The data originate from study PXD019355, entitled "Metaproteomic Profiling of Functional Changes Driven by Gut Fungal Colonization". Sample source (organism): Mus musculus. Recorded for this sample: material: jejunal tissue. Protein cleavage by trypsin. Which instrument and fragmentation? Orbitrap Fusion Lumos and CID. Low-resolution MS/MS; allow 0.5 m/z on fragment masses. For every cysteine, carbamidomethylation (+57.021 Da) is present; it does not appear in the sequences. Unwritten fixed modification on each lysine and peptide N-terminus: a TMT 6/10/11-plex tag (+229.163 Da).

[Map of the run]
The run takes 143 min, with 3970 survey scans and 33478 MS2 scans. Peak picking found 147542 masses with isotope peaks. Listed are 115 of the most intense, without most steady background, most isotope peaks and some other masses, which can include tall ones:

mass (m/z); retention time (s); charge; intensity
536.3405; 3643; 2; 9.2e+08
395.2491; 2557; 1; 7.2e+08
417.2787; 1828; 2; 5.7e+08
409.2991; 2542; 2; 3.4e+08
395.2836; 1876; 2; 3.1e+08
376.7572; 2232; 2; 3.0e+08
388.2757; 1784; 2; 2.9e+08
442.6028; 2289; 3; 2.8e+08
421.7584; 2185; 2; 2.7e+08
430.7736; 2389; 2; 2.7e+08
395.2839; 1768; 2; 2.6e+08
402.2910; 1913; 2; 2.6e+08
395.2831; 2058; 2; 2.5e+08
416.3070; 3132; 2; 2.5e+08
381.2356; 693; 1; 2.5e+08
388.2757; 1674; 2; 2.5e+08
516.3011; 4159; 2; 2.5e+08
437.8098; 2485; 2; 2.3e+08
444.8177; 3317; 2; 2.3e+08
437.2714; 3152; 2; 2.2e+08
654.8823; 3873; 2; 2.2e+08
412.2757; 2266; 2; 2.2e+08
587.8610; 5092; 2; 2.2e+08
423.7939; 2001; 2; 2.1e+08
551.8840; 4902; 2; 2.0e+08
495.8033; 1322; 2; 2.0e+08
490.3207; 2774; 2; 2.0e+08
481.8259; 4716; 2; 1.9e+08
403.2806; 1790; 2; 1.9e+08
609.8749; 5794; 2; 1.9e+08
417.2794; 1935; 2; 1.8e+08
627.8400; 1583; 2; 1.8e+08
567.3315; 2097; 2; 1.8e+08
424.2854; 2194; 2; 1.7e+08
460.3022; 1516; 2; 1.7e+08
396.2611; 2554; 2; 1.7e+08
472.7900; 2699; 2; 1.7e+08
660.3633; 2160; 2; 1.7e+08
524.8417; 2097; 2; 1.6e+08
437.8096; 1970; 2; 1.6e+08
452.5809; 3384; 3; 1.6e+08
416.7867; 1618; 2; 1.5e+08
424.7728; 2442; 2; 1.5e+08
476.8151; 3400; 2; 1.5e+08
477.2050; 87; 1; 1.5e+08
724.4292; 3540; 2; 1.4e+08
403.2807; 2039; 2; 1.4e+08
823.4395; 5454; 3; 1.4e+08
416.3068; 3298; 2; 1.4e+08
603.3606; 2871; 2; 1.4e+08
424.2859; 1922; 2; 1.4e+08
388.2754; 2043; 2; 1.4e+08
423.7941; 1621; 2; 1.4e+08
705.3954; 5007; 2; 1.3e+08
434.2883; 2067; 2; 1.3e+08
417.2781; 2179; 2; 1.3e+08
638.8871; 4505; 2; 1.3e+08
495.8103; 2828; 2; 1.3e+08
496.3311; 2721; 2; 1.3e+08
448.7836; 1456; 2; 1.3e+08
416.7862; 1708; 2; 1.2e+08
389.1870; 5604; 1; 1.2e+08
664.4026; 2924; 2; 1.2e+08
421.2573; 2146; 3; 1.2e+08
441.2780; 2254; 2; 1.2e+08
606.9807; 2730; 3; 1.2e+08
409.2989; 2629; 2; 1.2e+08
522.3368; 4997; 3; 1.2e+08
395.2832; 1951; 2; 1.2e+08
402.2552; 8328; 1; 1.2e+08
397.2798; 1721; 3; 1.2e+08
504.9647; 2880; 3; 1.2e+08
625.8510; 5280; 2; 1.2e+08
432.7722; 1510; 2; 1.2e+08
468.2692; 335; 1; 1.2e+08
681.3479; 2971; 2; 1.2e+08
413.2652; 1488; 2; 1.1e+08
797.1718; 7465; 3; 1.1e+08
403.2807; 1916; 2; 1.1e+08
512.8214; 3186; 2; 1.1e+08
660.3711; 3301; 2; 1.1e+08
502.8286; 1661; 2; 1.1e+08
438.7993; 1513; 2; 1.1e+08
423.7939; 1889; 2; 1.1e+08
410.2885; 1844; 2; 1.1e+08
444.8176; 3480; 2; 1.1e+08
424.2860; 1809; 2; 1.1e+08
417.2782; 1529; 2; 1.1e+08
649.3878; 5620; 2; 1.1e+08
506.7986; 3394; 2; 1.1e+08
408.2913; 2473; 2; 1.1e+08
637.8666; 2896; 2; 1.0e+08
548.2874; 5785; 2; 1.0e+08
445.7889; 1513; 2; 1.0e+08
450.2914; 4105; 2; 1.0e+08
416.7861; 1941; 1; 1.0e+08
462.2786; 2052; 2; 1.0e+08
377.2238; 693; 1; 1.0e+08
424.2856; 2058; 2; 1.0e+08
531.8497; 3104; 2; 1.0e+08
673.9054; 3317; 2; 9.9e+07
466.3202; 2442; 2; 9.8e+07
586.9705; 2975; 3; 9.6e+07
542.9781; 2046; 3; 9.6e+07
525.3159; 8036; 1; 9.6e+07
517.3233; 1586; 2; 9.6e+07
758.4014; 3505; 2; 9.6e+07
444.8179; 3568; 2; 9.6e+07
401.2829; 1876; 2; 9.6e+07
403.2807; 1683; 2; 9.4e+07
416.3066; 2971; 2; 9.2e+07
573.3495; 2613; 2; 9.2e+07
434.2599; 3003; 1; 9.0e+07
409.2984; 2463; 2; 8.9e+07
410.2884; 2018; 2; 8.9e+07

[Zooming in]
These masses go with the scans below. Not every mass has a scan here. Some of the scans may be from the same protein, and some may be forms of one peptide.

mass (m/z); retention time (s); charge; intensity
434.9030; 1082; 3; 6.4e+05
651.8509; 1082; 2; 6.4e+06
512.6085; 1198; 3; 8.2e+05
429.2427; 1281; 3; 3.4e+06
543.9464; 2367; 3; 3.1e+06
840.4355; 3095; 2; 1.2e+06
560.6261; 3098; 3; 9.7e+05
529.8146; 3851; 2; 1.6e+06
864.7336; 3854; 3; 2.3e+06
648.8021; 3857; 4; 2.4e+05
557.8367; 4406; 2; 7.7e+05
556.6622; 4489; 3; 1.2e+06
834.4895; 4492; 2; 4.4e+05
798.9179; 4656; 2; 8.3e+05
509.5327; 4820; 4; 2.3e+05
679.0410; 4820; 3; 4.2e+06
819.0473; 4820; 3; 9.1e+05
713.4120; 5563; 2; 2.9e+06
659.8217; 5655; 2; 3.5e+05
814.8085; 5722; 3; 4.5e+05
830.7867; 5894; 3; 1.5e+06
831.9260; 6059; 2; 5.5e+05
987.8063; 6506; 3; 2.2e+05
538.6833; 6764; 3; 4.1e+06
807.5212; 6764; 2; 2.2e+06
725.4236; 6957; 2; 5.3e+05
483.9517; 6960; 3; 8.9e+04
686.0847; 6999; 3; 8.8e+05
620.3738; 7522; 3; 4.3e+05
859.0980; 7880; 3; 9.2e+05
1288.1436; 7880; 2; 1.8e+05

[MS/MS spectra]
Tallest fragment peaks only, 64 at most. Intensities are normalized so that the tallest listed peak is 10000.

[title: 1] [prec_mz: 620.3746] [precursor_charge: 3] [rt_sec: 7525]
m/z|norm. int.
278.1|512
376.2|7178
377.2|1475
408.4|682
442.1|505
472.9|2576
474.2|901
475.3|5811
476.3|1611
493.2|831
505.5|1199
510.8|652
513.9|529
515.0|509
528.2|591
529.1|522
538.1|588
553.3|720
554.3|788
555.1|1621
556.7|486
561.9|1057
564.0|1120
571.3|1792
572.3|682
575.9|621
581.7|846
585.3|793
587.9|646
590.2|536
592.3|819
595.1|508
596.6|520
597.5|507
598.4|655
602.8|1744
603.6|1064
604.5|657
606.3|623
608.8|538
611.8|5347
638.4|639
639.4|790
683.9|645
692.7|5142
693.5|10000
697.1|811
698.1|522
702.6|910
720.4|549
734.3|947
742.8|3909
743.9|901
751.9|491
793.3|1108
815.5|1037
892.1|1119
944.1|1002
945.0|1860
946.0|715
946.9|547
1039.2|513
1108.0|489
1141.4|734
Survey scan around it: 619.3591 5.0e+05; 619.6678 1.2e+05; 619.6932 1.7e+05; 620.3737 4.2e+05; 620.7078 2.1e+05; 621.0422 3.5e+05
Putative IDs:
* LFVLLEYNYVK 0.99
Matched peaks: y1 376.2, y2 475.3, y3 638.4, b5 815.5, b5^2 408.4, b6^2 472.9, b7^2 554.3, b8^2 611.8, b9^2 692.7, b10^2 742.8, b3-H2O 571.3, b9-H2O^2 683.9, b8-H2O^2 or b8-NH3^2 602.8, y1 isotope 377.2, y2 isotope 476.3, b3-H2O isotope 572.3

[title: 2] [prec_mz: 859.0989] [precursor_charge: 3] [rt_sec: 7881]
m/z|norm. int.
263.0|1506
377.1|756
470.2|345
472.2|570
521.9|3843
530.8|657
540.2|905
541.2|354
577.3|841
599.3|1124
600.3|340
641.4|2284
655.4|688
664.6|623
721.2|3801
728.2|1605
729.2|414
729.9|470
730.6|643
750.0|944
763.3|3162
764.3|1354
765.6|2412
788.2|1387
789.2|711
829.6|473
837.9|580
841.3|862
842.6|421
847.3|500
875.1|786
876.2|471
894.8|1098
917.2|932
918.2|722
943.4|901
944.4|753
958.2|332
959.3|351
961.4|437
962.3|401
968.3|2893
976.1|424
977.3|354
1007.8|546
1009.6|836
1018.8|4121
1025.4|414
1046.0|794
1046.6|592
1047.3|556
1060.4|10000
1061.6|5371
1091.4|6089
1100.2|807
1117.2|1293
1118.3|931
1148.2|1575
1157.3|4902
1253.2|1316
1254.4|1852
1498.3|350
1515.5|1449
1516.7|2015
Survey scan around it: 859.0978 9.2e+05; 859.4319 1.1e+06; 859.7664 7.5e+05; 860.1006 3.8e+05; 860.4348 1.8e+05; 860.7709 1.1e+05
Putative IDs:
* YAIGEPTVPSTLAEEFTYNPF 0.99
Matched peaks: y2 263.0, y3 377.1, y4 540.2, y5 641.4, y6 788.2, y7 917.2, y9 1117.2, y13 1515.5, b3 577.3, b5 763.3, b7 961.4, b8 1060.4, b12^2 729.9, b13^2 765.6, b15^2 894.8, b16^2 968.3, b17^2 1018.8, b7-H2O 943.4, b12-H2O^2 721.2, b17-H2O^2 1009.6, b19-H2O^2 1148.2, b18^2 or y9-NH3 1100.2, b19^2 or b9 1157.3, y4 isotope 541.2, b5 isotope 764.3, y6 isotope 789.2, b8 isotope 1061.6, y9 isotope 1118.3

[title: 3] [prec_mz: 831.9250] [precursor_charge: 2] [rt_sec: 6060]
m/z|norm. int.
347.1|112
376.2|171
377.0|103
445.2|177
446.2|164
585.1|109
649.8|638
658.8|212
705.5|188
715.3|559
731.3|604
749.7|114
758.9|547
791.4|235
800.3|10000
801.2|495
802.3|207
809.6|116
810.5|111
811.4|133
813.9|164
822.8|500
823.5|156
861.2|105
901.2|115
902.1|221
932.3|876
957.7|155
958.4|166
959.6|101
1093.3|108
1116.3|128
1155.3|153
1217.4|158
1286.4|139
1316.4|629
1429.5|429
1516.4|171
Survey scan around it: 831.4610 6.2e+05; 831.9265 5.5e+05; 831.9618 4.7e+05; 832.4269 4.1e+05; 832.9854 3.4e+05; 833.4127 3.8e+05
Putative IDs:
* FPEEEAPSTVLSQ 0.99
Matched peaks: y7 731.3, b6 932.3, b10 1316.4, b11 1429.5, precursor-H2O^2 822.8

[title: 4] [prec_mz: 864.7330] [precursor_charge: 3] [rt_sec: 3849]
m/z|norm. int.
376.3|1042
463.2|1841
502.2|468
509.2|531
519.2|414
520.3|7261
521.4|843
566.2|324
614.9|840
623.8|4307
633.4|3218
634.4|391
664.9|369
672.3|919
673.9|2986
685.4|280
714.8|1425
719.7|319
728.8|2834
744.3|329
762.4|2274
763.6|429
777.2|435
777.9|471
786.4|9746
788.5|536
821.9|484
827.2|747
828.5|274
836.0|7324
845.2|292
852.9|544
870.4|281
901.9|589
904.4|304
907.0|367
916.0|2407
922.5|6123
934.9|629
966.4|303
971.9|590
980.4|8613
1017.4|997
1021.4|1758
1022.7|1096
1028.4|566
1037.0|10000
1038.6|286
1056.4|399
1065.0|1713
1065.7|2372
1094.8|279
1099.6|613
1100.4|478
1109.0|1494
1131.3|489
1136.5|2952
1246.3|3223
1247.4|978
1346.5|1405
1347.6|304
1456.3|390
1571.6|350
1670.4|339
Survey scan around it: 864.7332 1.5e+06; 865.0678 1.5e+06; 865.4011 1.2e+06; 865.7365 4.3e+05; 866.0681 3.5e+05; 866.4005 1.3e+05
Putative IDs:
* HTGCCGDNDPIDVCEIGSK 0.99
Matched peaks: y1 376.3, y2 463.2, y3 520.3, y4 633.4, y5 762.4, y6 922.5, y7 1021.4, y8 1136.5, y10 1346.5, y10^2 673.9, y12^2 788.5, b4 685.4, b5 845.2, b7 1017.4, b7^2 509.2, b8 1131.3, b8^2 566.2, b9 1246.3, b9^2 623.8, b10^2 672.3, b11^2 728.8, b12 1571.6, b12^2 786.4, b13^2 836.0, b14^2 916.0, b15^2 980.4, b16^2 1037.0, b17^2 1065.7, b18^2 1109.0, y5-H2O 744.3, y6-H2O 904.4, y10-H2O^2 664.9, b9-H2O^2 614.9, b11-H2O^2 719.7, b14-H2O^2 907.0, b17-H2O^2 1056.4, y3 isotope 521.4, y4 isotope 634.4, b9 isotope 1247.4, y10 isotope 1347.6

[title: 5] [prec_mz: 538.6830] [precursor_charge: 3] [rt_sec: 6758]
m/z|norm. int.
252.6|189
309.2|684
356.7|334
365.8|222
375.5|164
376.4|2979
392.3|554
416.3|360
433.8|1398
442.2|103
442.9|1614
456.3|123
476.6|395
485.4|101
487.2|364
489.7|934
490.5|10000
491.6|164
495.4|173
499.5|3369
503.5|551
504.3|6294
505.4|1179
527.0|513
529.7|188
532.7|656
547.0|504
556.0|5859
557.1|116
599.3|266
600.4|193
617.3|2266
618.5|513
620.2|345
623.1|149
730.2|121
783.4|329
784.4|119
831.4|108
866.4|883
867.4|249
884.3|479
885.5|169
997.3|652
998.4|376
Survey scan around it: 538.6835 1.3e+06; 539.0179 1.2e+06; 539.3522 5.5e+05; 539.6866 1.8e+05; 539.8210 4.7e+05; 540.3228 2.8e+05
Putative IDs:
* LQQLATLIQK 0.99
Matched peaks: y1 376.4, y2 504.3, y3 617.3, y3^2 309.2, y4^2 365.8, y5^2 416.3, b5 783.4, b5^2 392.3, b7^2 499.5, b8^2 556.0, b9^2 620.2, y2-NH3 487.2, b6-H2O 866.4, b6-H2O^2 433.8, b7-H2O^2 490.5, b8-H2O^2 547.0, b6^2 or y6-H2O^2 442.9, precursor-H2O^3 532.7, y2 isotope 505.4, y3 isotope 618.5, b5 isotope 784.4, b6-H2O isotope 867.4

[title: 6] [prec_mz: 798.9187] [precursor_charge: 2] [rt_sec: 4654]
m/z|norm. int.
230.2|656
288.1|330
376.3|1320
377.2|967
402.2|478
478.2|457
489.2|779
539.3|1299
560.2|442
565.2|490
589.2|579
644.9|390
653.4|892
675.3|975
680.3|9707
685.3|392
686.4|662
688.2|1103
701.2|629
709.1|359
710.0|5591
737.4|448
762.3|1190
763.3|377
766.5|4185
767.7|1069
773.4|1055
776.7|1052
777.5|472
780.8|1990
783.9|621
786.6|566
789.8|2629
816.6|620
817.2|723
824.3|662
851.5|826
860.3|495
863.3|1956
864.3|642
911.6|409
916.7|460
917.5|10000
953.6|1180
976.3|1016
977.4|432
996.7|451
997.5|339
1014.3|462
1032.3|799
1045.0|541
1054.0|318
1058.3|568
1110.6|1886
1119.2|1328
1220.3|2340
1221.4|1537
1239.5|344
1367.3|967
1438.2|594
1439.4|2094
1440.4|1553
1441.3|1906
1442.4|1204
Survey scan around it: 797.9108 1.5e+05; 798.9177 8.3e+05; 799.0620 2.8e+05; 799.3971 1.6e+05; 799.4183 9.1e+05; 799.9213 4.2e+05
Putative IDs:
* FTSDGSSFYK 0.99
Matched peaks: y1 376.3, y2 539.3, y3 686.4, y4 773.4, y5 860.3, y6 917.5, y8^2 560.2, b1 377.2, b2 478.2, b3 565.2, b4 680.3, b5 737.4, b6 824.3, precursor-H2O^2 789.8

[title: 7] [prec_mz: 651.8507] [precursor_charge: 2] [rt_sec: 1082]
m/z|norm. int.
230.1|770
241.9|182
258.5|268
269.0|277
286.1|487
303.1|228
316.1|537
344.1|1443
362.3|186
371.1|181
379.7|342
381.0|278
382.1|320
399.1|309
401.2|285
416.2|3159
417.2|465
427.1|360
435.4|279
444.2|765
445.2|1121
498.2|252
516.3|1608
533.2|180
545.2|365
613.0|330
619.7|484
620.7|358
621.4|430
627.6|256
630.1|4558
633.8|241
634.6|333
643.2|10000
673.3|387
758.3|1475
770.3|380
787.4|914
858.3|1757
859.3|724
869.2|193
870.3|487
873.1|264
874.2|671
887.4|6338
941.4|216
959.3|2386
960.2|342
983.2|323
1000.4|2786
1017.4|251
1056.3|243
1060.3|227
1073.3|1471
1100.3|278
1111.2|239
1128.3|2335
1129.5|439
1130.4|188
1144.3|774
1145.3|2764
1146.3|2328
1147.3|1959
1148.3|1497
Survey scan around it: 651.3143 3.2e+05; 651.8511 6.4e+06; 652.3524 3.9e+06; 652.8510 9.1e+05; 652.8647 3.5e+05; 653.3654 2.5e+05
Putative IDs:
* NTANQELQR 0.99
Matched peaks: y2 303.1, y3 416.2, y4 545.2, y5 673.3, y6 787.4, y7 858.3, y8 959.3, b1 344.1, b2 445.2, b3 516.3, b4 630.1, b5 758.3, b6 887.4, b7 1000.4, b8 1128.3, y2-NH3 286.1, y3-NH3 399.1, y6-NH3 770.3, y8-H2O 941.4, b2-H2O 427.1, b3-H2O 498.2, b6-NH3 870.3, a1 316.1, precursor-H2O^2 643.2, y8 isotope 960.2, b8 isotope 1129.5

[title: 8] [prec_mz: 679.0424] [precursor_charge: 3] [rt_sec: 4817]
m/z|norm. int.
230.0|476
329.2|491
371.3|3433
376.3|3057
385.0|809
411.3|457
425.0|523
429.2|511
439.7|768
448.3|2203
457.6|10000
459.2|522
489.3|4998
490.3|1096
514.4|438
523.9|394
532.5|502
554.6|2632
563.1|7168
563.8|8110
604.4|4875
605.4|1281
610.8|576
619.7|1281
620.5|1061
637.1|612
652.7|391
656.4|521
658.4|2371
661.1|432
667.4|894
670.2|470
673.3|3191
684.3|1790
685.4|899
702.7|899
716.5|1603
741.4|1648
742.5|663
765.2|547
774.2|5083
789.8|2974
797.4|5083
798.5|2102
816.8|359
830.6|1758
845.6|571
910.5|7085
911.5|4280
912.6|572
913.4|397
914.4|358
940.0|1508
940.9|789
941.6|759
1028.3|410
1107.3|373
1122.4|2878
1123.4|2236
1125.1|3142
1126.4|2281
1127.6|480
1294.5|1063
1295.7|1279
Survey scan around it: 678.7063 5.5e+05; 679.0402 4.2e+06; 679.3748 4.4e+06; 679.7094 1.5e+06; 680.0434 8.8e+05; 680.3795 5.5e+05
Putative IDs:
* VEPEILPDGDHDLK 0.99
Matched peaks: y1 376.3, y2 489.3, y3 604.4, y4 741.4, y4^2 371.3, y7 1028.3, y8^2 563.1, y9^2 619.7, y12^2 789.8, b1 329.2, b4 684.3, b5 797.4, b6 910.5, b10 1294.5, b11^2 716.5, b12^2 774.2, b13^2 830.6, y9-H2O^2 610.8, y10-H2O^2 667.4, a4 656.4, precursor-H2O^3 673.3, y2 isotope 490.3, y3 isotope 605.4, b4 isotope 685.4, y4 isotope 742.5, b5 isotope 798.5, b6 isotope 911.5

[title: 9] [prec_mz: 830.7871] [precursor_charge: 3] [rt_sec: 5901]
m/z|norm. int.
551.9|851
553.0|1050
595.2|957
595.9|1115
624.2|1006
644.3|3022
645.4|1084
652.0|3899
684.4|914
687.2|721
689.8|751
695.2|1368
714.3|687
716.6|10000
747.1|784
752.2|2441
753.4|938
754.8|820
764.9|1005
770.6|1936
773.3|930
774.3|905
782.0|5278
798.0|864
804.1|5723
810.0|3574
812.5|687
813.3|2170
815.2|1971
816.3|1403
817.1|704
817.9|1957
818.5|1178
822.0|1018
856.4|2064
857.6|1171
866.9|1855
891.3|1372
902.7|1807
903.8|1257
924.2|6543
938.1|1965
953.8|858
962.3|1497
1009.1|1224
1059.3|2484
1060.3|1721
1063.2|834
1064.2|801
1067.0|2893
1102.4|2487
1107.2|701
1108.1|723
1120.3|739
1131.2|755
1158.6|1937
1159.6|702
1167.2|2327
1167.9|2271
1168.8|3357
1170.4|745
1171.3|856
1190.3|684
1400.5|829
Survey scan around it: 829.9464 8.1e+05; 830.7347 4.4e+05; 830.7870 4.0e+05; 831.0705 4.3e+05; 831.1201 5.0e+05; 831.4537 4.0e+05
Putative IDs:
* QVQVEMDMSKPDLTAALR 0.99
Matched peaks: y6 644.3, y8 856.4, y11^2 716.6, y15^2 953.8, b4 684.4, b5 813.3, b7 1059.3, b8 1190.3, b10^2 817.9, b12^2 924.2, b16^2 1102.4, b17^2 1158.6, y17^2 or b15^2 1067.0, y6 isotope 645.4, y8 isotope 857.6, b7 isotope 1060.3

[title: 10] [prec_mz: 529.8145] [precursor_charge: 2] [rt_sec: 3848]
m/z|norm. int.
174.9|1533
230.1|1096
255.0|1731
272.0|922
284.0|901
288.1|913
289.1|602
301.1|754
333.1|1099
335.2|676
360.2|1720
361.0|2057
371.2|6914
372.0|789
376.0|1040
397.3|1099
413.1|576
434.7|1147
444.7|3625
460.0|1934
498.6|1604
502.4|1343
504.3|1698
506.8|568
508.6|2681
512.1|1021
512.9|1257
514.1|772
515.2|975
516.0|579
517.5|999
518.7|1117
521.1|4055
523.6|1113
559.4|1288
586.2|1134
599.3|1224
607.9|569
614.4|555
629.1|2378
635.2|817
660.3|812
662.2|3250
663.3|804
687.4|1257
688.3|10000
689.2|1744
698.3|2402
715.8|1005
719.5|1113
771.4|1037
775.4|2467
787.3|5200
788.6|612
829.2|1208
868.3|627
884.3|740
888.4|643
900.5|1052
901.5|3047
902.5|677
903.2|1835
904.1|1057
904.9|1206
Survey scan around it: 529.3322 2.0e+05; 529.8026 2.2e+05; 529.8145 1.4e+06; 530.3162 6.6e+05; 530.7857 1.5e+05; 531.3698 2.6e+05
Putative IDs:
* MVVEVPR 0.98
Matched peaks: y1 174.9, y2 272.0, y3 371.2, y5 599.3, y6 698.3, b1 361.0, b3 559.4, b4 688.3, b5 787.3, b6 884.3, y2-NH3 255.0, a1 333.1, precursor-H2O^2 521.1, y3 isotope 372.0, b4 isotope 689.2

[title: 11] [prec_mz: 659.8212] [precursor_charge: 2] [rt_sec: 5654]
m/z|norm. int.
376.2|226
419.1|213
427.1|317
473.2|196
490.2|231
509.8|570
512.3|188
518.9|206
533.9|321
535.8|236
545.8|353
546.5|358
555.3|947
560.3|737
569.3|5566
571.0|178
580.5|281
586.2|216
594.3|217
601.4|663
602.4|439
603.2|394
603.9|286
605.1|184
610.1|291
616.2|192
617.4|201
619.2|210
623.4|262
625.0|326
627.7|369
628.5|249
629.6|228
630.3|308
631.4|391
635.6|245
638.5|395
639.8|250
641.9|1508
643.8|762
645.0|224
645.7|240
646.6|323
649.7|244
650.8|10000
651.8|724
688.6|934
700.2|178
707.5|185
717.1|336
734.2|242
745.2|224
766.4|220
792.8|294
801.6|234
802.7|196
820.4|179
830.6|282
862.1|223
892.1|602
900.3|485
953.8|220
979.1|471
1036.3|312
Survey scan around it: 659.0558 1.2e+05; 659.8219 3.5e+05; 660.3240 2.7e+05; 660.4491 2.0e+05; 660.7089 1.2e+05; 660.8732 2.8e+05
Putative IDs:
* IEFDSASGTY 0.40
Matched peaks: b3 619.2, b4 734.2, b6 892.1, b7 979.1, b8 1036.3, precursor-H2O^2 650.8

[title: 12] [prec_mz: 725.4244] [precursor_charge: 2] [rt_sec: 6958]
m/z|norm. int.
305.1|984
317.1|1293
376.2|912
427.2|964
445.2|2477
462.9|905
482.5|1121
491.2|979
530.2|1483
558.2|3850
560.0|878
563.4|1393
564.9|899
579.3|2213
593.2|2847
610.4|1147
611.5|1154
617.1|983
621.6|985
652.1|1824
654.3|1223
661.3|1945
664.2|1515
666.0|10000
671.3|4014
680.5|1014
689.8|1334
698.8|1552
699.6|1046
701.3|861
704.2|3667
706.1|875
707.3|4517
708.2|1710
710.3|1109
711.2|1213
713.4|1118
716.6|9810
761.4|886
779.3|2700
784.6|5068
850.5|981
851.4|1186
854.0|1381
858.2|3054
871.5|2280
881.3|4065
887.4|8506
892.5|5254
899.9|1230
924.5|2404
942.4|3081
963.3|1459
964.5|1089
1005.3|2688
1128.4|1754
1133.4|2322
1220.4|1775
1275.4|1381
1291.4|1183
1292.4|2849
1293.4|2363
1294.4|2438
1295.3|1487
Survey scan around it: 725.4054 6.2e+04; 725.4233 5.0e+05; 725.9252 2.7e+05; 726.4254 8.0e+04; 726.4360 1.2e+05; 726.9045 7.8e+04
Putative IDs:
* SQILISAWFR 0.99
Matched peaks: y4 579.3, y5 666.0, y6 779.3, y7 892.5, y9 1133.4, b1 317.1, b2 445.2, b3 558.2, b4 671.3, b5 784.6, b6 871.5, b7 942.4, y2-NH3 305.1, y3-NH3 491.2, b2-H2O 427.2, b4-NH3 654.3, b7-H2O 924.5, a3 530.2, precursor-H2O^2 716.6

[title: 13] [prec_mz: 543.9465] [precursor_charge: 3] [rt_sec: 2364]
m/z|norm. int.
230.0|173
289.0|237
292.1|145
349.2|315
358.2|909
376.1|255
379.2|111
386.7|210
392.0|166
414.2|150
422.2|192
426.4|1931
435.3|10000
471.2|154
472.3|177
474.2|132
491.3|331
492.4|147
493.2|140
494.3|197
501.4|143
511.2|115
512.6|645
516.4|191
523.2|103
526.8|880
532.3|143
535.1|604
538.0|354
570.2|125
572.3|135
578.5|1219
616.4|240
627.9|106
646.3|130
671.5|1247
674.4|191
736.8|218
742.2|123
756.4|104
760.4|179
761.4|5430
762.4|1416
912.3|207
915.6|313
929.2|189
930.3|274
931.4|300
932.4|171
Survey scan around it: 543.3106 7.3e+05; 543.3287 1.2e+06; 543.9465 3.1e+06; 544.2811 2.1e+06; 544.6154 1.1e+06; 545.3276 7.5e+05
Putative IDs:
* TWEDPGHSDK 0.99
Matched peaks: y1 376.1, y2 491.3, y3 578.5, y5^2 386.7, y6^2 435.3, b4 761.4, b6 915.6, b7^2 526.8, y6-H2O^2 426.4, y1-H2O or y4^2 358.2, precursor-H2O^3 538.0, y2 isotope 492.4, b4 isotope 762.4

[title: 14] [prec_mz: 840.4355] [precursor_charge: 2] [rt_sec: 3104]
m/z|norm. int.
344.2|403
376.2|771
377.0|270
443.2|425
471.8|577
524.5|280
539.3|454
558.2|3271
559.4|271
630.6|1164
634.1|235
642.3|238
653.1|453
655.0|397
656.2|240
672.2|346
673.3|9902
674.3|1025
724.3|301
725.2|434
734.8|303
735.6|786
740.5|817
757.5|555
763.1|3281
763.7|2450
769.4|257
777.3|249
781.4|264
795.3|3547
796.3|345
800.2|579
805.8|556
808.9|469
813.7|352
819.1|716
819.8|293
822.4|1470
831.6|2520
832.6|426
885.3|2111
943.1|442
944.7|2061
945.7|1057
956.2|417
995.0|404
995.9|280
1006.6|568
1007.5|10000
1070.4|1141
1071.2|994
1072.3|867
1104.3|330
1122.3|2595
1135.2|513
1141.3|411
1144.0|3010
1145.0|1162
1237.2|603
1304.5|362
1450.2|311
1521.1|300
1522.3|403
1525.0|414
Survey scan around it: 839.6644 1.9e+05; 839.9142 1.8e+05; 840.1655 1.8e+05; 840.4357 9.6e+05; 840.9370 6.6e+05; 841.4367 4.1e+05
Putative IDs:
* NVDDPDAANYK 0.99
Matched peaks: y1 376.2, y2 539.3, y4 724.3, y5 795.3, y7 1007.5, b1 344.2, b2 443.2, b3 558.2, b4 673.3, b6 885.3, b7 956.2, b10 1304.5, y5-H2O 777.3, precursor-H2O^2 831.6, y1 isotope 377.0, b3 isotope 559.4, b4 isotope 674.3, y5 isotope 796.3

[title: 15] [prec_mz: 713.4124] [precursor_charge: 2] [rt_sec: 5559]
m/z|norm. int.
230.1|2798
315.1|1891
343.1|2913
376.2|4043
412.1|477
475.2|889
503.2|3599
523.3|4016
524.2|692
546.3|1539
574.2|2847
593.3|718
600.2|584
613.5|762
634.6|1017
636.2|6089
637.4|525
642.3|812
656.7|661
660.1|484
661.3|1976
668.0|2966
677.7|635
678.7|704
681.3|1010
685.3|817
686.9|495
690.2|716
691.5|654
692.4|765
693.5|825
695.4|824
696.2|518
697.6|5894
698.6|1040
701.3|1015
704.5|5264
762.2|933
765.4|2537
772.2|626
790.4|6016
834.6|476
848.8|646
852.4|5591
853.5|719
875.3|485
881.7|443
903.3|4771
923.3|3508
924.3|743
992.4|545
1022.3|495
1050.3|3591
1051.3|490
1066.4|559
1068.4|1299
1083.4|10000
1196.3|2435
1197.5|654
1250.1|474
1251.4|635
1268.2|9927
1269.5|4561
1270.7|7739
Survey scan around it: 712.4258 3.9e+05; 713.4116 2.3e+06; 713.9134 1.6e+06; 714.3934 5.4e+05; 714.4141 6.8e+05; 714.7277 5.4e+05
Putative IDs:
* LCASELFK 0.99
Matched peaks: y1 376.2, y2 523.3, y3 636.2, y4 765.4, y5 852.4, y6 923.3, y7 1083.4, b1 343.1, b2 503.2, b3 574.2, b4 661.3, b5 790.4, b6 903.3, y7-NH3 1066.4, b5-H2O 772.2, a1 315.1, a2 475.2, a3 546.3, a6 875.3, precursor-H2O^2 704.5, y2 isotope 524.2, y3 isotope 637.4, y5 isotope 853.5, y6 isotope 924.3

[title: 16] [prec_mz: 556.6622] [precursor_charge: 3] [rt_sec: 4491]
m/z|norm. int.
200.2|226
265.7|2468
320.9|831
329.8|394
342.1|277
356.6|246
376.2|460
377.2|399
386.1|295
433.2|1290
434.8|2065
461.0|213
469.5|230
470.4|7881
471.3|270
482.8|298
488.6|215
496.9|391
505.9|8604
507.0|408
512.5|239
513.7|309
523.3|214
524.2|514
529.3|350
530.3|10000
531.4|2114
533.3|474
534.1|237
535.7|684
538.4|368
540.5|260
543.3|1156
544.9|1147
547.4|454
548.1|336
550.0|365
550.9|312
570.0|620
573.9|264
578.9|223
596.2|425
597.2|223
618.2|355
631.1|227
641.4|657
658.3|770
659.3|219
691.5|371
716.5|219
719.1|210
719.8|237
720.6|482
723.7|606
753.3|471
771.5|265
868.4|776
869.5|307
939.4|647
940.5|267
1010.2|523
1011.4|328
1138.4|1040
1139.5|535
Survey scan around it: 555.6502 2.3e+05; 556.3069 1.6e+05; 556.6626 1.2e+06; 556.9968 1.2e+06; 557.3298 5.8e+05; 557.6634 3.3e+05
Putative IDs:
* LAEPLDAAQPGK 0.99
Matched peaks: y1 376.2, y2 433.2, y3 530.3, y3^2 265.7, y4 658.3, b3 543.3, b5 753.3, b6 868.4, b6^2 434.8, b7 939.4, b7^2 470.4, b8^2 505.9, b9 1138.4, b4^2 or y4-H2O^2 320.9, y3 isotope 531.4, y4 isotope 659.3, b6 isotope 869.5, b7 isotope 940.5, b9 isotope 1139.5

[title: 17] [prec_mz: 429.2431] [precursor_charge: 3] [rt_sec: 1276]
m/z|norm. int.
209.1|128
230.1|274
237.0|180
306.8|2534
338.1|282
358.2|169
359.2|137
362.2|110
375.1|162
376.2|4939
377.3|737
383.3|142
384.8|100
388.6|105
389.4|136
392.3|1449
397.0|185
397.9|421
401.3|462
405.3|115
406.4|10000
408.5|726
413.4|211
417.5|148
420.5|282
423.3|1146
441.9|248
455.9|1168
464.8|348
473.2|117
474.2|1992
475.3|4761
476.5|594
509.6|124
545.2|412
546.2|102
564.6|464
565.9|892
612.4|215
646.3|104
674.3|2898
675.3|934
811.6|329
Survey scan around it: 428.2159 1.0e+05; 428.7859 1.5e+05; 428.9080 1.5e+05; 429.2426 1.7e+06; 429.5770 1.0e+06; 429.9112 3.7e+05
Putative IDs:
* EDAEHVK 0.99
Matched peaks: y1 376.2, y2 475.3, y3 612.4, y3^2 306.8, b2 474.2, b3 545.2, b4 674.3, b5^2 406.4, b6^2 455.9, precursor-H2O^3 423.3, y1 isotope 377.3, y2 isotope 476.5, b3 isotope 546.2, b4 isotope 675.3

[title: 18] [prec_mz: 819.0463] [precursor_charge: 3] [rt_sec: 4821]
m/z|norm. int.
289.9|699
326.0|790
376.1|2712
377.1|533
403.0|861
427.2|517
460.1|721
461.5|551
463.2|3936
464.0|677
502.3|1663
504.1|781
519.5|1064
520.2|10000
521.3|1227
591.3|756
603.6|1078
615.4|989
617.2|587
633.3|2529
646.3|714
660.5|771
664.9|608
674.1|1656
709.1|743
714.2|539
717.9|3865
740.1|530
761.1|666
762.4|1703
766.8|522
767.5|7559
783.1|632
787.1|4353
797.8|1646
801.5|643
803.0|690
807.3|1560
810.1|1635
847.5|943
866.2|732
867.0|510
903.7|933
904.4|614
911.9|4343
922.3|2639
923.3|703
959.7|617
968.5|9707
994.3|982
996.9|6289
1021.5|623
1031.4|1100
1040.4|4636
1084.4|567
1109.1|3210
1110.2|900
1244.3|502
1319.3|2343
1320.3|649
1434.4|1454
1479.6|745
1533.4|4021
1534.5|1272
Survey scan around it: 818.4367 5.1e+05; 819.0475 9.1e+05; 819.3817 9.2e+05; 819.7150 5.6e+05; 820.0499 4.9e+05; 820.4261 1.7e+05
Compared with scan 4, this peptide measures about 137.06 Da lighter. The peaks in common include scan 4's y1, y2, y3, y4, y5, y6, y7 and y10^2. Shifted by that mass, divided by the ion's charge: scan 4's b8 to 994.3 (b7 here), b9 to 1109.1 (b8 here), b10^2 to 603.6 (b9^2 here), b11^2 to 660.5 (b10^2 here), b12 to 1434.4 (b11 here).
Putative IDs:
* TGCCGDNDPIDVCEIGSK 0.99
Matched peaks: y1 376.1, y2 463.2, y3 520.2, y4 633.3, y5 762.4, y6 922.3, y7 1021.5, y10^2 674.1, b7 994.3, b8 1109.1, b9^2 603.6, b10 1319.3, b10^2 660.5, b11 1434.4, b11^2 717.9, b12 1533.4, b12^2 767.5, b13^2 847.5, b14^2 911.9, b15^2 968.5, b16^2 996.9, b17^2 1040.4, y6-H2O 904.4, y10-H2O^2 664.9, b17-H2O^2 1031.4, y1 isotope 377.1, y2 isotope 464.0, y3 isotope 521.3, y6 isotope 923.3, b8 isotope 1110.2, b10 isotope 1320.3, b12 isotope 1534.5

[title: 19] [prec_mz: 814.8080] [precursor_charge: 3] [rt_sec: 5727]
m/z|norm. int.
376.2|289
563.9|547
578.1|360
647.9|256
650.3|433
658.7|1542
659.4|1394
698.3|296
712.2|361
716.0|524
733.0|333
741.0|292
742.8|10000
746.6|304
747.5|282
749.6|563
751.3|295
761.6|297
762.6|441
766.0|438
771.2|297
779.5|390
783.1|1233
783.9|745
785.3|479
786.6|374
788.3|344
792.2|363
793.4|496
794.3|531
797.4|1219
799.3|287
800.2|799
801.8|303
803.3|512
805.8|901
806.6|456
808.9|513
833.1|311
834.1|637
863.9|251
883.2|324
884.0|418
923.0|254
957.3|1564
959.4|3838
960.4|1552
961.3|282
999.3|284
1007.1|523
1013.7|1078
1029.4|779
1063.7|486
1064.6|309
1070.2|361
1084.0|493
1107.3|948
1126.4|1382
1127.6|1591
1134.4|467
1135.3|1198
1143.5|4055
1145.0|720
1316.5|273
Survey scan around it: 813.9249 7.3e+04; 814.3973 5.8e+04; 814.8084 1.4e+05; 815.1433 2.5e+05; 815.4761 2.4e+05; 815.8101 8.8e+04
Putative IDs:
* SITGQGADKPPVGVFIIER 0.99
Matched peaks: y9 1029.4, y10 1126.4, y11^2 742.8, y14^2 863.9, y17^2 1007.1, b8 959.4, b9 1316.5, b9^2 658.7, b12^2 805.8, b15^2 957.3, b16^2 1013.7, b18^2 1134.4, b8 isotope 960.4

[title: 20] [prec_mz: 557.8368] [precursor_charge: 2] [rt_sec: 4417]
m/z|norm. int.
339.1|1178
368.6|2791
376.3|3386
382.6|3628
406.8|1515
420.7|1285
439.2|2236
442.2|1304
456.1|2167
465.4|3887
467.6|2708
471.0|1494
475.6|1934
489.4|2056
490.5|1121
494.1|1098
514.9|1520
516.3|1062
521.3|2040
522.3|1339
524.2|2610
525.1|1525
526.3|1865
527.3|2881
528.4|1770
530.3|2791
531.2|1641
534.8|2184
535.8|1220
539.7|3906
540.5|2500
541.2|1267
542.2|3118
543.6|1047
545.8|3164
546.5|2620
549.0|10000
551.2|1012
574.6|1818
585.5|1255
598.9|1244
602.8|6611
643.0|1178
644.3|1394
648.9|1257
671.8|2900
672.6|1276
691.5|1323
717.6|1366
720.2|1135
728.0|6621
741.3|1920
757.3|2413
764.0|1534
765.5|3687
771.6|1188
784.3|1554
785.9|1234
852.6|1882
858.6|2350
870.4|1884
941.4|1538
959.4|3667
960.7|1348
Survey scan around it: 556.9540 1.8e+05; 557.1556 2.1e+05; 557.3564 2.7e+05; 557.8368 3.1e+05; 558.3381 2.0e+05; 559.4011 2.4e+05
Putative IDs:
* LTTVLTTH 0.95
Matched peaks: b4 644.3, b6 858.6, b7 959.4, b3-H2O 527.3, precursor-H2O^2 549.0

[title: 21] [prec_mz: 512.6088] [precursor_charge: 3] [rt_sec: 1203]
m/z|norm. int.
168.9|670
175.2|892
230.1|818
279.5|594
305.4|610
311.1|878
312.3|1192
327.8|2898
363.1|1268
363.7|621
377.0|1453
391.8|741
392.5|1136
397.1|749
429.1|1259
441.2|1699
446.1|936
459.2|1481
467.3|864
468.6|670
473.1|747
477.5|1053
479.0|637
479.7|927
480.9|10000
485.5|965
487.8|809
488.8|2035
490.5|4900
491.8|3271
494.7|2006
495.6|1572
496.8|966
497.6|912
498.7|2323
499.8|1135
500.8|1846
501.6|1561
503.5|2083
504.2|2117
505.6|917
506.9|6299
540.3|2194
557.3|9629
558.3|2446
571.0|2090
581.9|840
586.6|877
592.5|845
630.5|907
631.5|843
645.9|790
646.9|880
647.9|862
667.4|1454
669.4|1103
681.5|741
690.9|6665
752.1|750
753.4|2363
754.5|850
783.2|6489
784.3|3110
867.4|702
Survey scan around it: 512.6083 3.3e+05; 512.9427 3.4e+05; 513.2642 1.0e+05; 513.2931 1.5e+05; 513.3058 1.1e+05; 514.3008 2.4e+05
Putative IDs:
* AQQPVNEVEHR 0.99
Matched peaks: y1 175.2, y3 441.2, y4 540.3, y5 669.4, y6 783.2, y8^2 490.5, b2 429.1, b3 557.3, b5 753.4, b6 867.4, b7^2 498.7, b10^2 681.5, precursor-H2O^3 506.9, b3 isotope 558.3, b5 isotope 754.5, y6 isotope 784.3

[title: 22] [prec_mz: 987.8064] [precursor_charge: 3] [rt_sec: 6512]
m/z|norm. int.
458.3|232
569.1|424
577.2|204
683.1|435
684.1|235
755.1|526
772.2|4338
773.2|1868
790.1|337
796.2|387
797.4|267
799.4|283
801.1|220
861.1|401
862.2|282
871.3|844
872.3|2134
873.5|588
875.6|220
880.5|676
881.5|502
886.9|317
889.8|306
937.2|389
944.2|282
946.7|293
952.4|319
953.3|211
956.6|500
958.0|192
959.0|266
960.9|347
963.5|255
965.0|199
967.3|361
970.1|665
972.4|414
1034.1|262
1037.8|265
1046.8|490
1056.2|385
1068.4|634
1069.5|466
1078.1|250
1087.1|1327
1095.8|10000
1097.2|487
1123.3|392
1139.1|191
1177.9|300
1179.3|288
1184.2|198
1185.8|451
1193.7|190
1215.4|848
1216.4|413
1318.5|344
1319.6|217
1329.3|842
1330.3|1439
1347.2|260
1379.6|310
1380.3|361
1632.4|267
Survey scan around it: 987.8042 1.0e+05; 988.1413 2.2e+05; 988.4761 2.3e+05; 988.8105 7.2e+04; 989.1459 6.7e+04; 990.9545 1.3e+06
Putative IDs:
* DINDNAPVFNPSTYQGQVPENEVNA 0.90
Matched peaks: y7 772.2, y8 871.3, b2 458.3, b6 872.3, b8 1068.4, b9 1215.4, b18^2 1095.8, b22^2 1330.3, b23^2 1379.6, y7-NH3 755.1, b7-NH3 952.4, y7 isotope 773.2, b6 isotope 873.5, b8 isotope 1069.5, b9 isotope 1216.4

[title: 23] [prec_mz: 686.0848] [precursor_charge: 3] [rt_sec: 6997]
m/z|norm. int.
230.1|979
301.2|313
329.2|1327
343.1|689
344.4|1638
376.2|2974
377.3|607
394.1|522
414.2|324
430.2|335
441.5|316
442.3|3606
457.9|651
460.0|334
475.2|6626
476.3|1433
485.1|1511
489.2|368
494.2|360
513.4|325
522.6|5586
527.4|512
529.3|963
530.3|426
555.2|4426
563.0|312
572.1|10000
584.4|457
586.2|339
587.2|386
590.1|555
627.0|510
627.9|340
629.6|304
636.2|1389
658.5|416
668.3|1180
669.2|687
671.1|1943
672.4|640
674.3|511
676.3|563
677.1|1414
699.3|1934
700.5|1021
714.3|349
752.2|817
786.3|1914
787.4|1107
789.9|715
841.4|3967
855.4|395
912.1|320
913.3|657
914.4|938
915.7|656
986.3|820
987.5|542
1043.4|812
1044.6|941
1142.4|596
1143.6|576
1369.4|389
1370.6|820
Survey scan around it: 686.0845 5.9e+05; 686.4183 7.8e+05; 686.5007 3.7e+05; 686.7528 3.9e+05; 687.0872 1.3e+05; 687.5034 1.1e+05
Putative IDs:
* SIVGLSSLGVQVPDVK 0.99
Matched peaks: y1 376.2, y2 475.2, y4^2 344.4, y6 914.4, b2 430.2, b3 529.3, b4 586.2, b5 699.3, b8 986.3, b9 1043.4, b9^2 522.6, b10^2 572.1, b15^2 841.4, b7-H2O 855.4, b9-H2O^2 513.4, b12-H2O^2 676.3, y10^2 or b11^2 636.2, y5 or b6 786.3, y1 isotope 377.3, y2 isotope 476.3, b3 isotope 530.3, b5 isotope 700.5, b8 isotope 987.5

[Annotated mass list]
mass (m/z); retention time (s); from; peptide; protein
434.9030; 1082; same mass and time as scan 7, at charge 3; NTANQELQR; Myo1a
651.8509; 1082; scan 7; NTANQELQR; Myo1a
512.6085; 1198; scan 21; AQQPVNEVEHR; Ndufs6
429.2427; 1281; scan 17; EDAEHVK; Cdh1
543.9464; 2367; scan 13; TWEDPGHSDK; Ppa1
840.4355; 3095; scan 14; NVDDPDAANYK; Ppa1
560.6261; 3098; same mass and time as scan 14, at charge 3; NVDDPDAANYK; Ppa1
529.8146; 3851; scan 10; MVVEVPR; Ppa1
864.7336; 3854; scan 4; HTGCCGDNDPIDVCEIGSK; Ppa1
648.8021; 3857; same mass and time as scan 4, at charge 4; HTGCCGDNDPIDVCEIGSK; Ppa1
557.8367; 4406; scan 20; LTTVLTTH; Hagh
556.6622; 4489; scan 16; LAEPLDAAQPGK; Aco1
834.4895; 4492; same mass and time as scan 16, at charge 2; LAEPLDAAQPGK; Aco1
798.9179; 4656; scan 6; FTSDGSSFYK; Dpp4
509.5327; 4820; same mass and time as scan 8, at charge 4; VEPEILPDGDHDLK; Aldoa (or a close relative)
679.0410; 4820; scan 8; VEPEILPDGDHDLK; Aldoa (or a close relative)
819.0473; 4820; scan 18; TGCCGDNDPIDVCEIGSK; Ppa1
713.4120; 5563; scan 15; LCASELFK; Myo1a
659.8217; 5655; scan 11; IEFDSASGTY (only a guess); Rpn2, if the peptide is right
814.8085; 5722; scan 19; SITGQGADKPPVGVFIIER; Cdh1
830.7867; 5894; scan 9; QVQVEMDMSKPDLTAALR; Des
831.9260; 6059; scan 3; FPEEEAPSTVLSQ; Rpn2
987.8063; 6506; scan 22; DINDNAPVFNPSTYQGQVPENEVNA; Cdh1
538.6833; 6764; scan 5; LQQLATLIQK; Myo1a
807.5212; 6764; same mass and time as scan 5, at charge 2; LQQLATLIQK; Myo1a
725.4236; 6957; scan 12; SQILISAWFR; Myo1a
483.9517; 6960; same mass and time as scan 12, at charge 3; SQILISAWFR; Myo1a
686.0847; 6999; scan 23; SIVGLSSLGVQVPDVK; Rpn2
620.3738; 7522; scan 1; LFVLLEYNYVK; Dpp4
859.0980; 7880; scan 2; YAIGEPTVPSTLAEEFTYNPF; Hagh
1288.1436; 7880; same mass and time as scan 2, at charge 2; YAIGEPTVPSTLAEEFTYNPF; Hagh

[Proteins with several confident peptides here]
- Scans 1 and 6: 2 peptides of Dipeptidyl peptidase 4 (Dpp4, P28843). These scans cover residues 106-116 and 358-367 of its 760 residues.
- Scans 2 and 20: 2 peptides of Hydroxyacylglutathione hydrolase, mitochondrial (Hagh, Q99KB8). These scans cover residues 96-103 and 253-273 of its 309 residues.
- Scans 3 and 23: 2 peptides of Dolichyl-diphosphooligosaccharide--protein glycosyltransferase subunit 2 (Rpn2, Q9DBG6). These scans cover residues 54-69 and 505-517 of its 631 residues. Scan 11 may belong here too.
- Scans 4, 10, 13, 14 and 18: 5 peptides of Inorganic pyrophosphatase (Ppa1, Q9D819). These scans cover residues 46-52, 100-128 and 160-170 of its 289 residues.
- Scans 5, 7, 12 and 15: 4 peptides of Unconventional myosin-Ia (Myo1a, O88329). These scans cover residues 697-706, 723-732, 814-822 and 848-855 of its 1043 residues.
- Scans 17, 19 and 22: 3 peptides of Cadherin-1 (Cdh1, P09803). These scans cover residues 193-211, 369-393 and 553-559 of its 884 residues.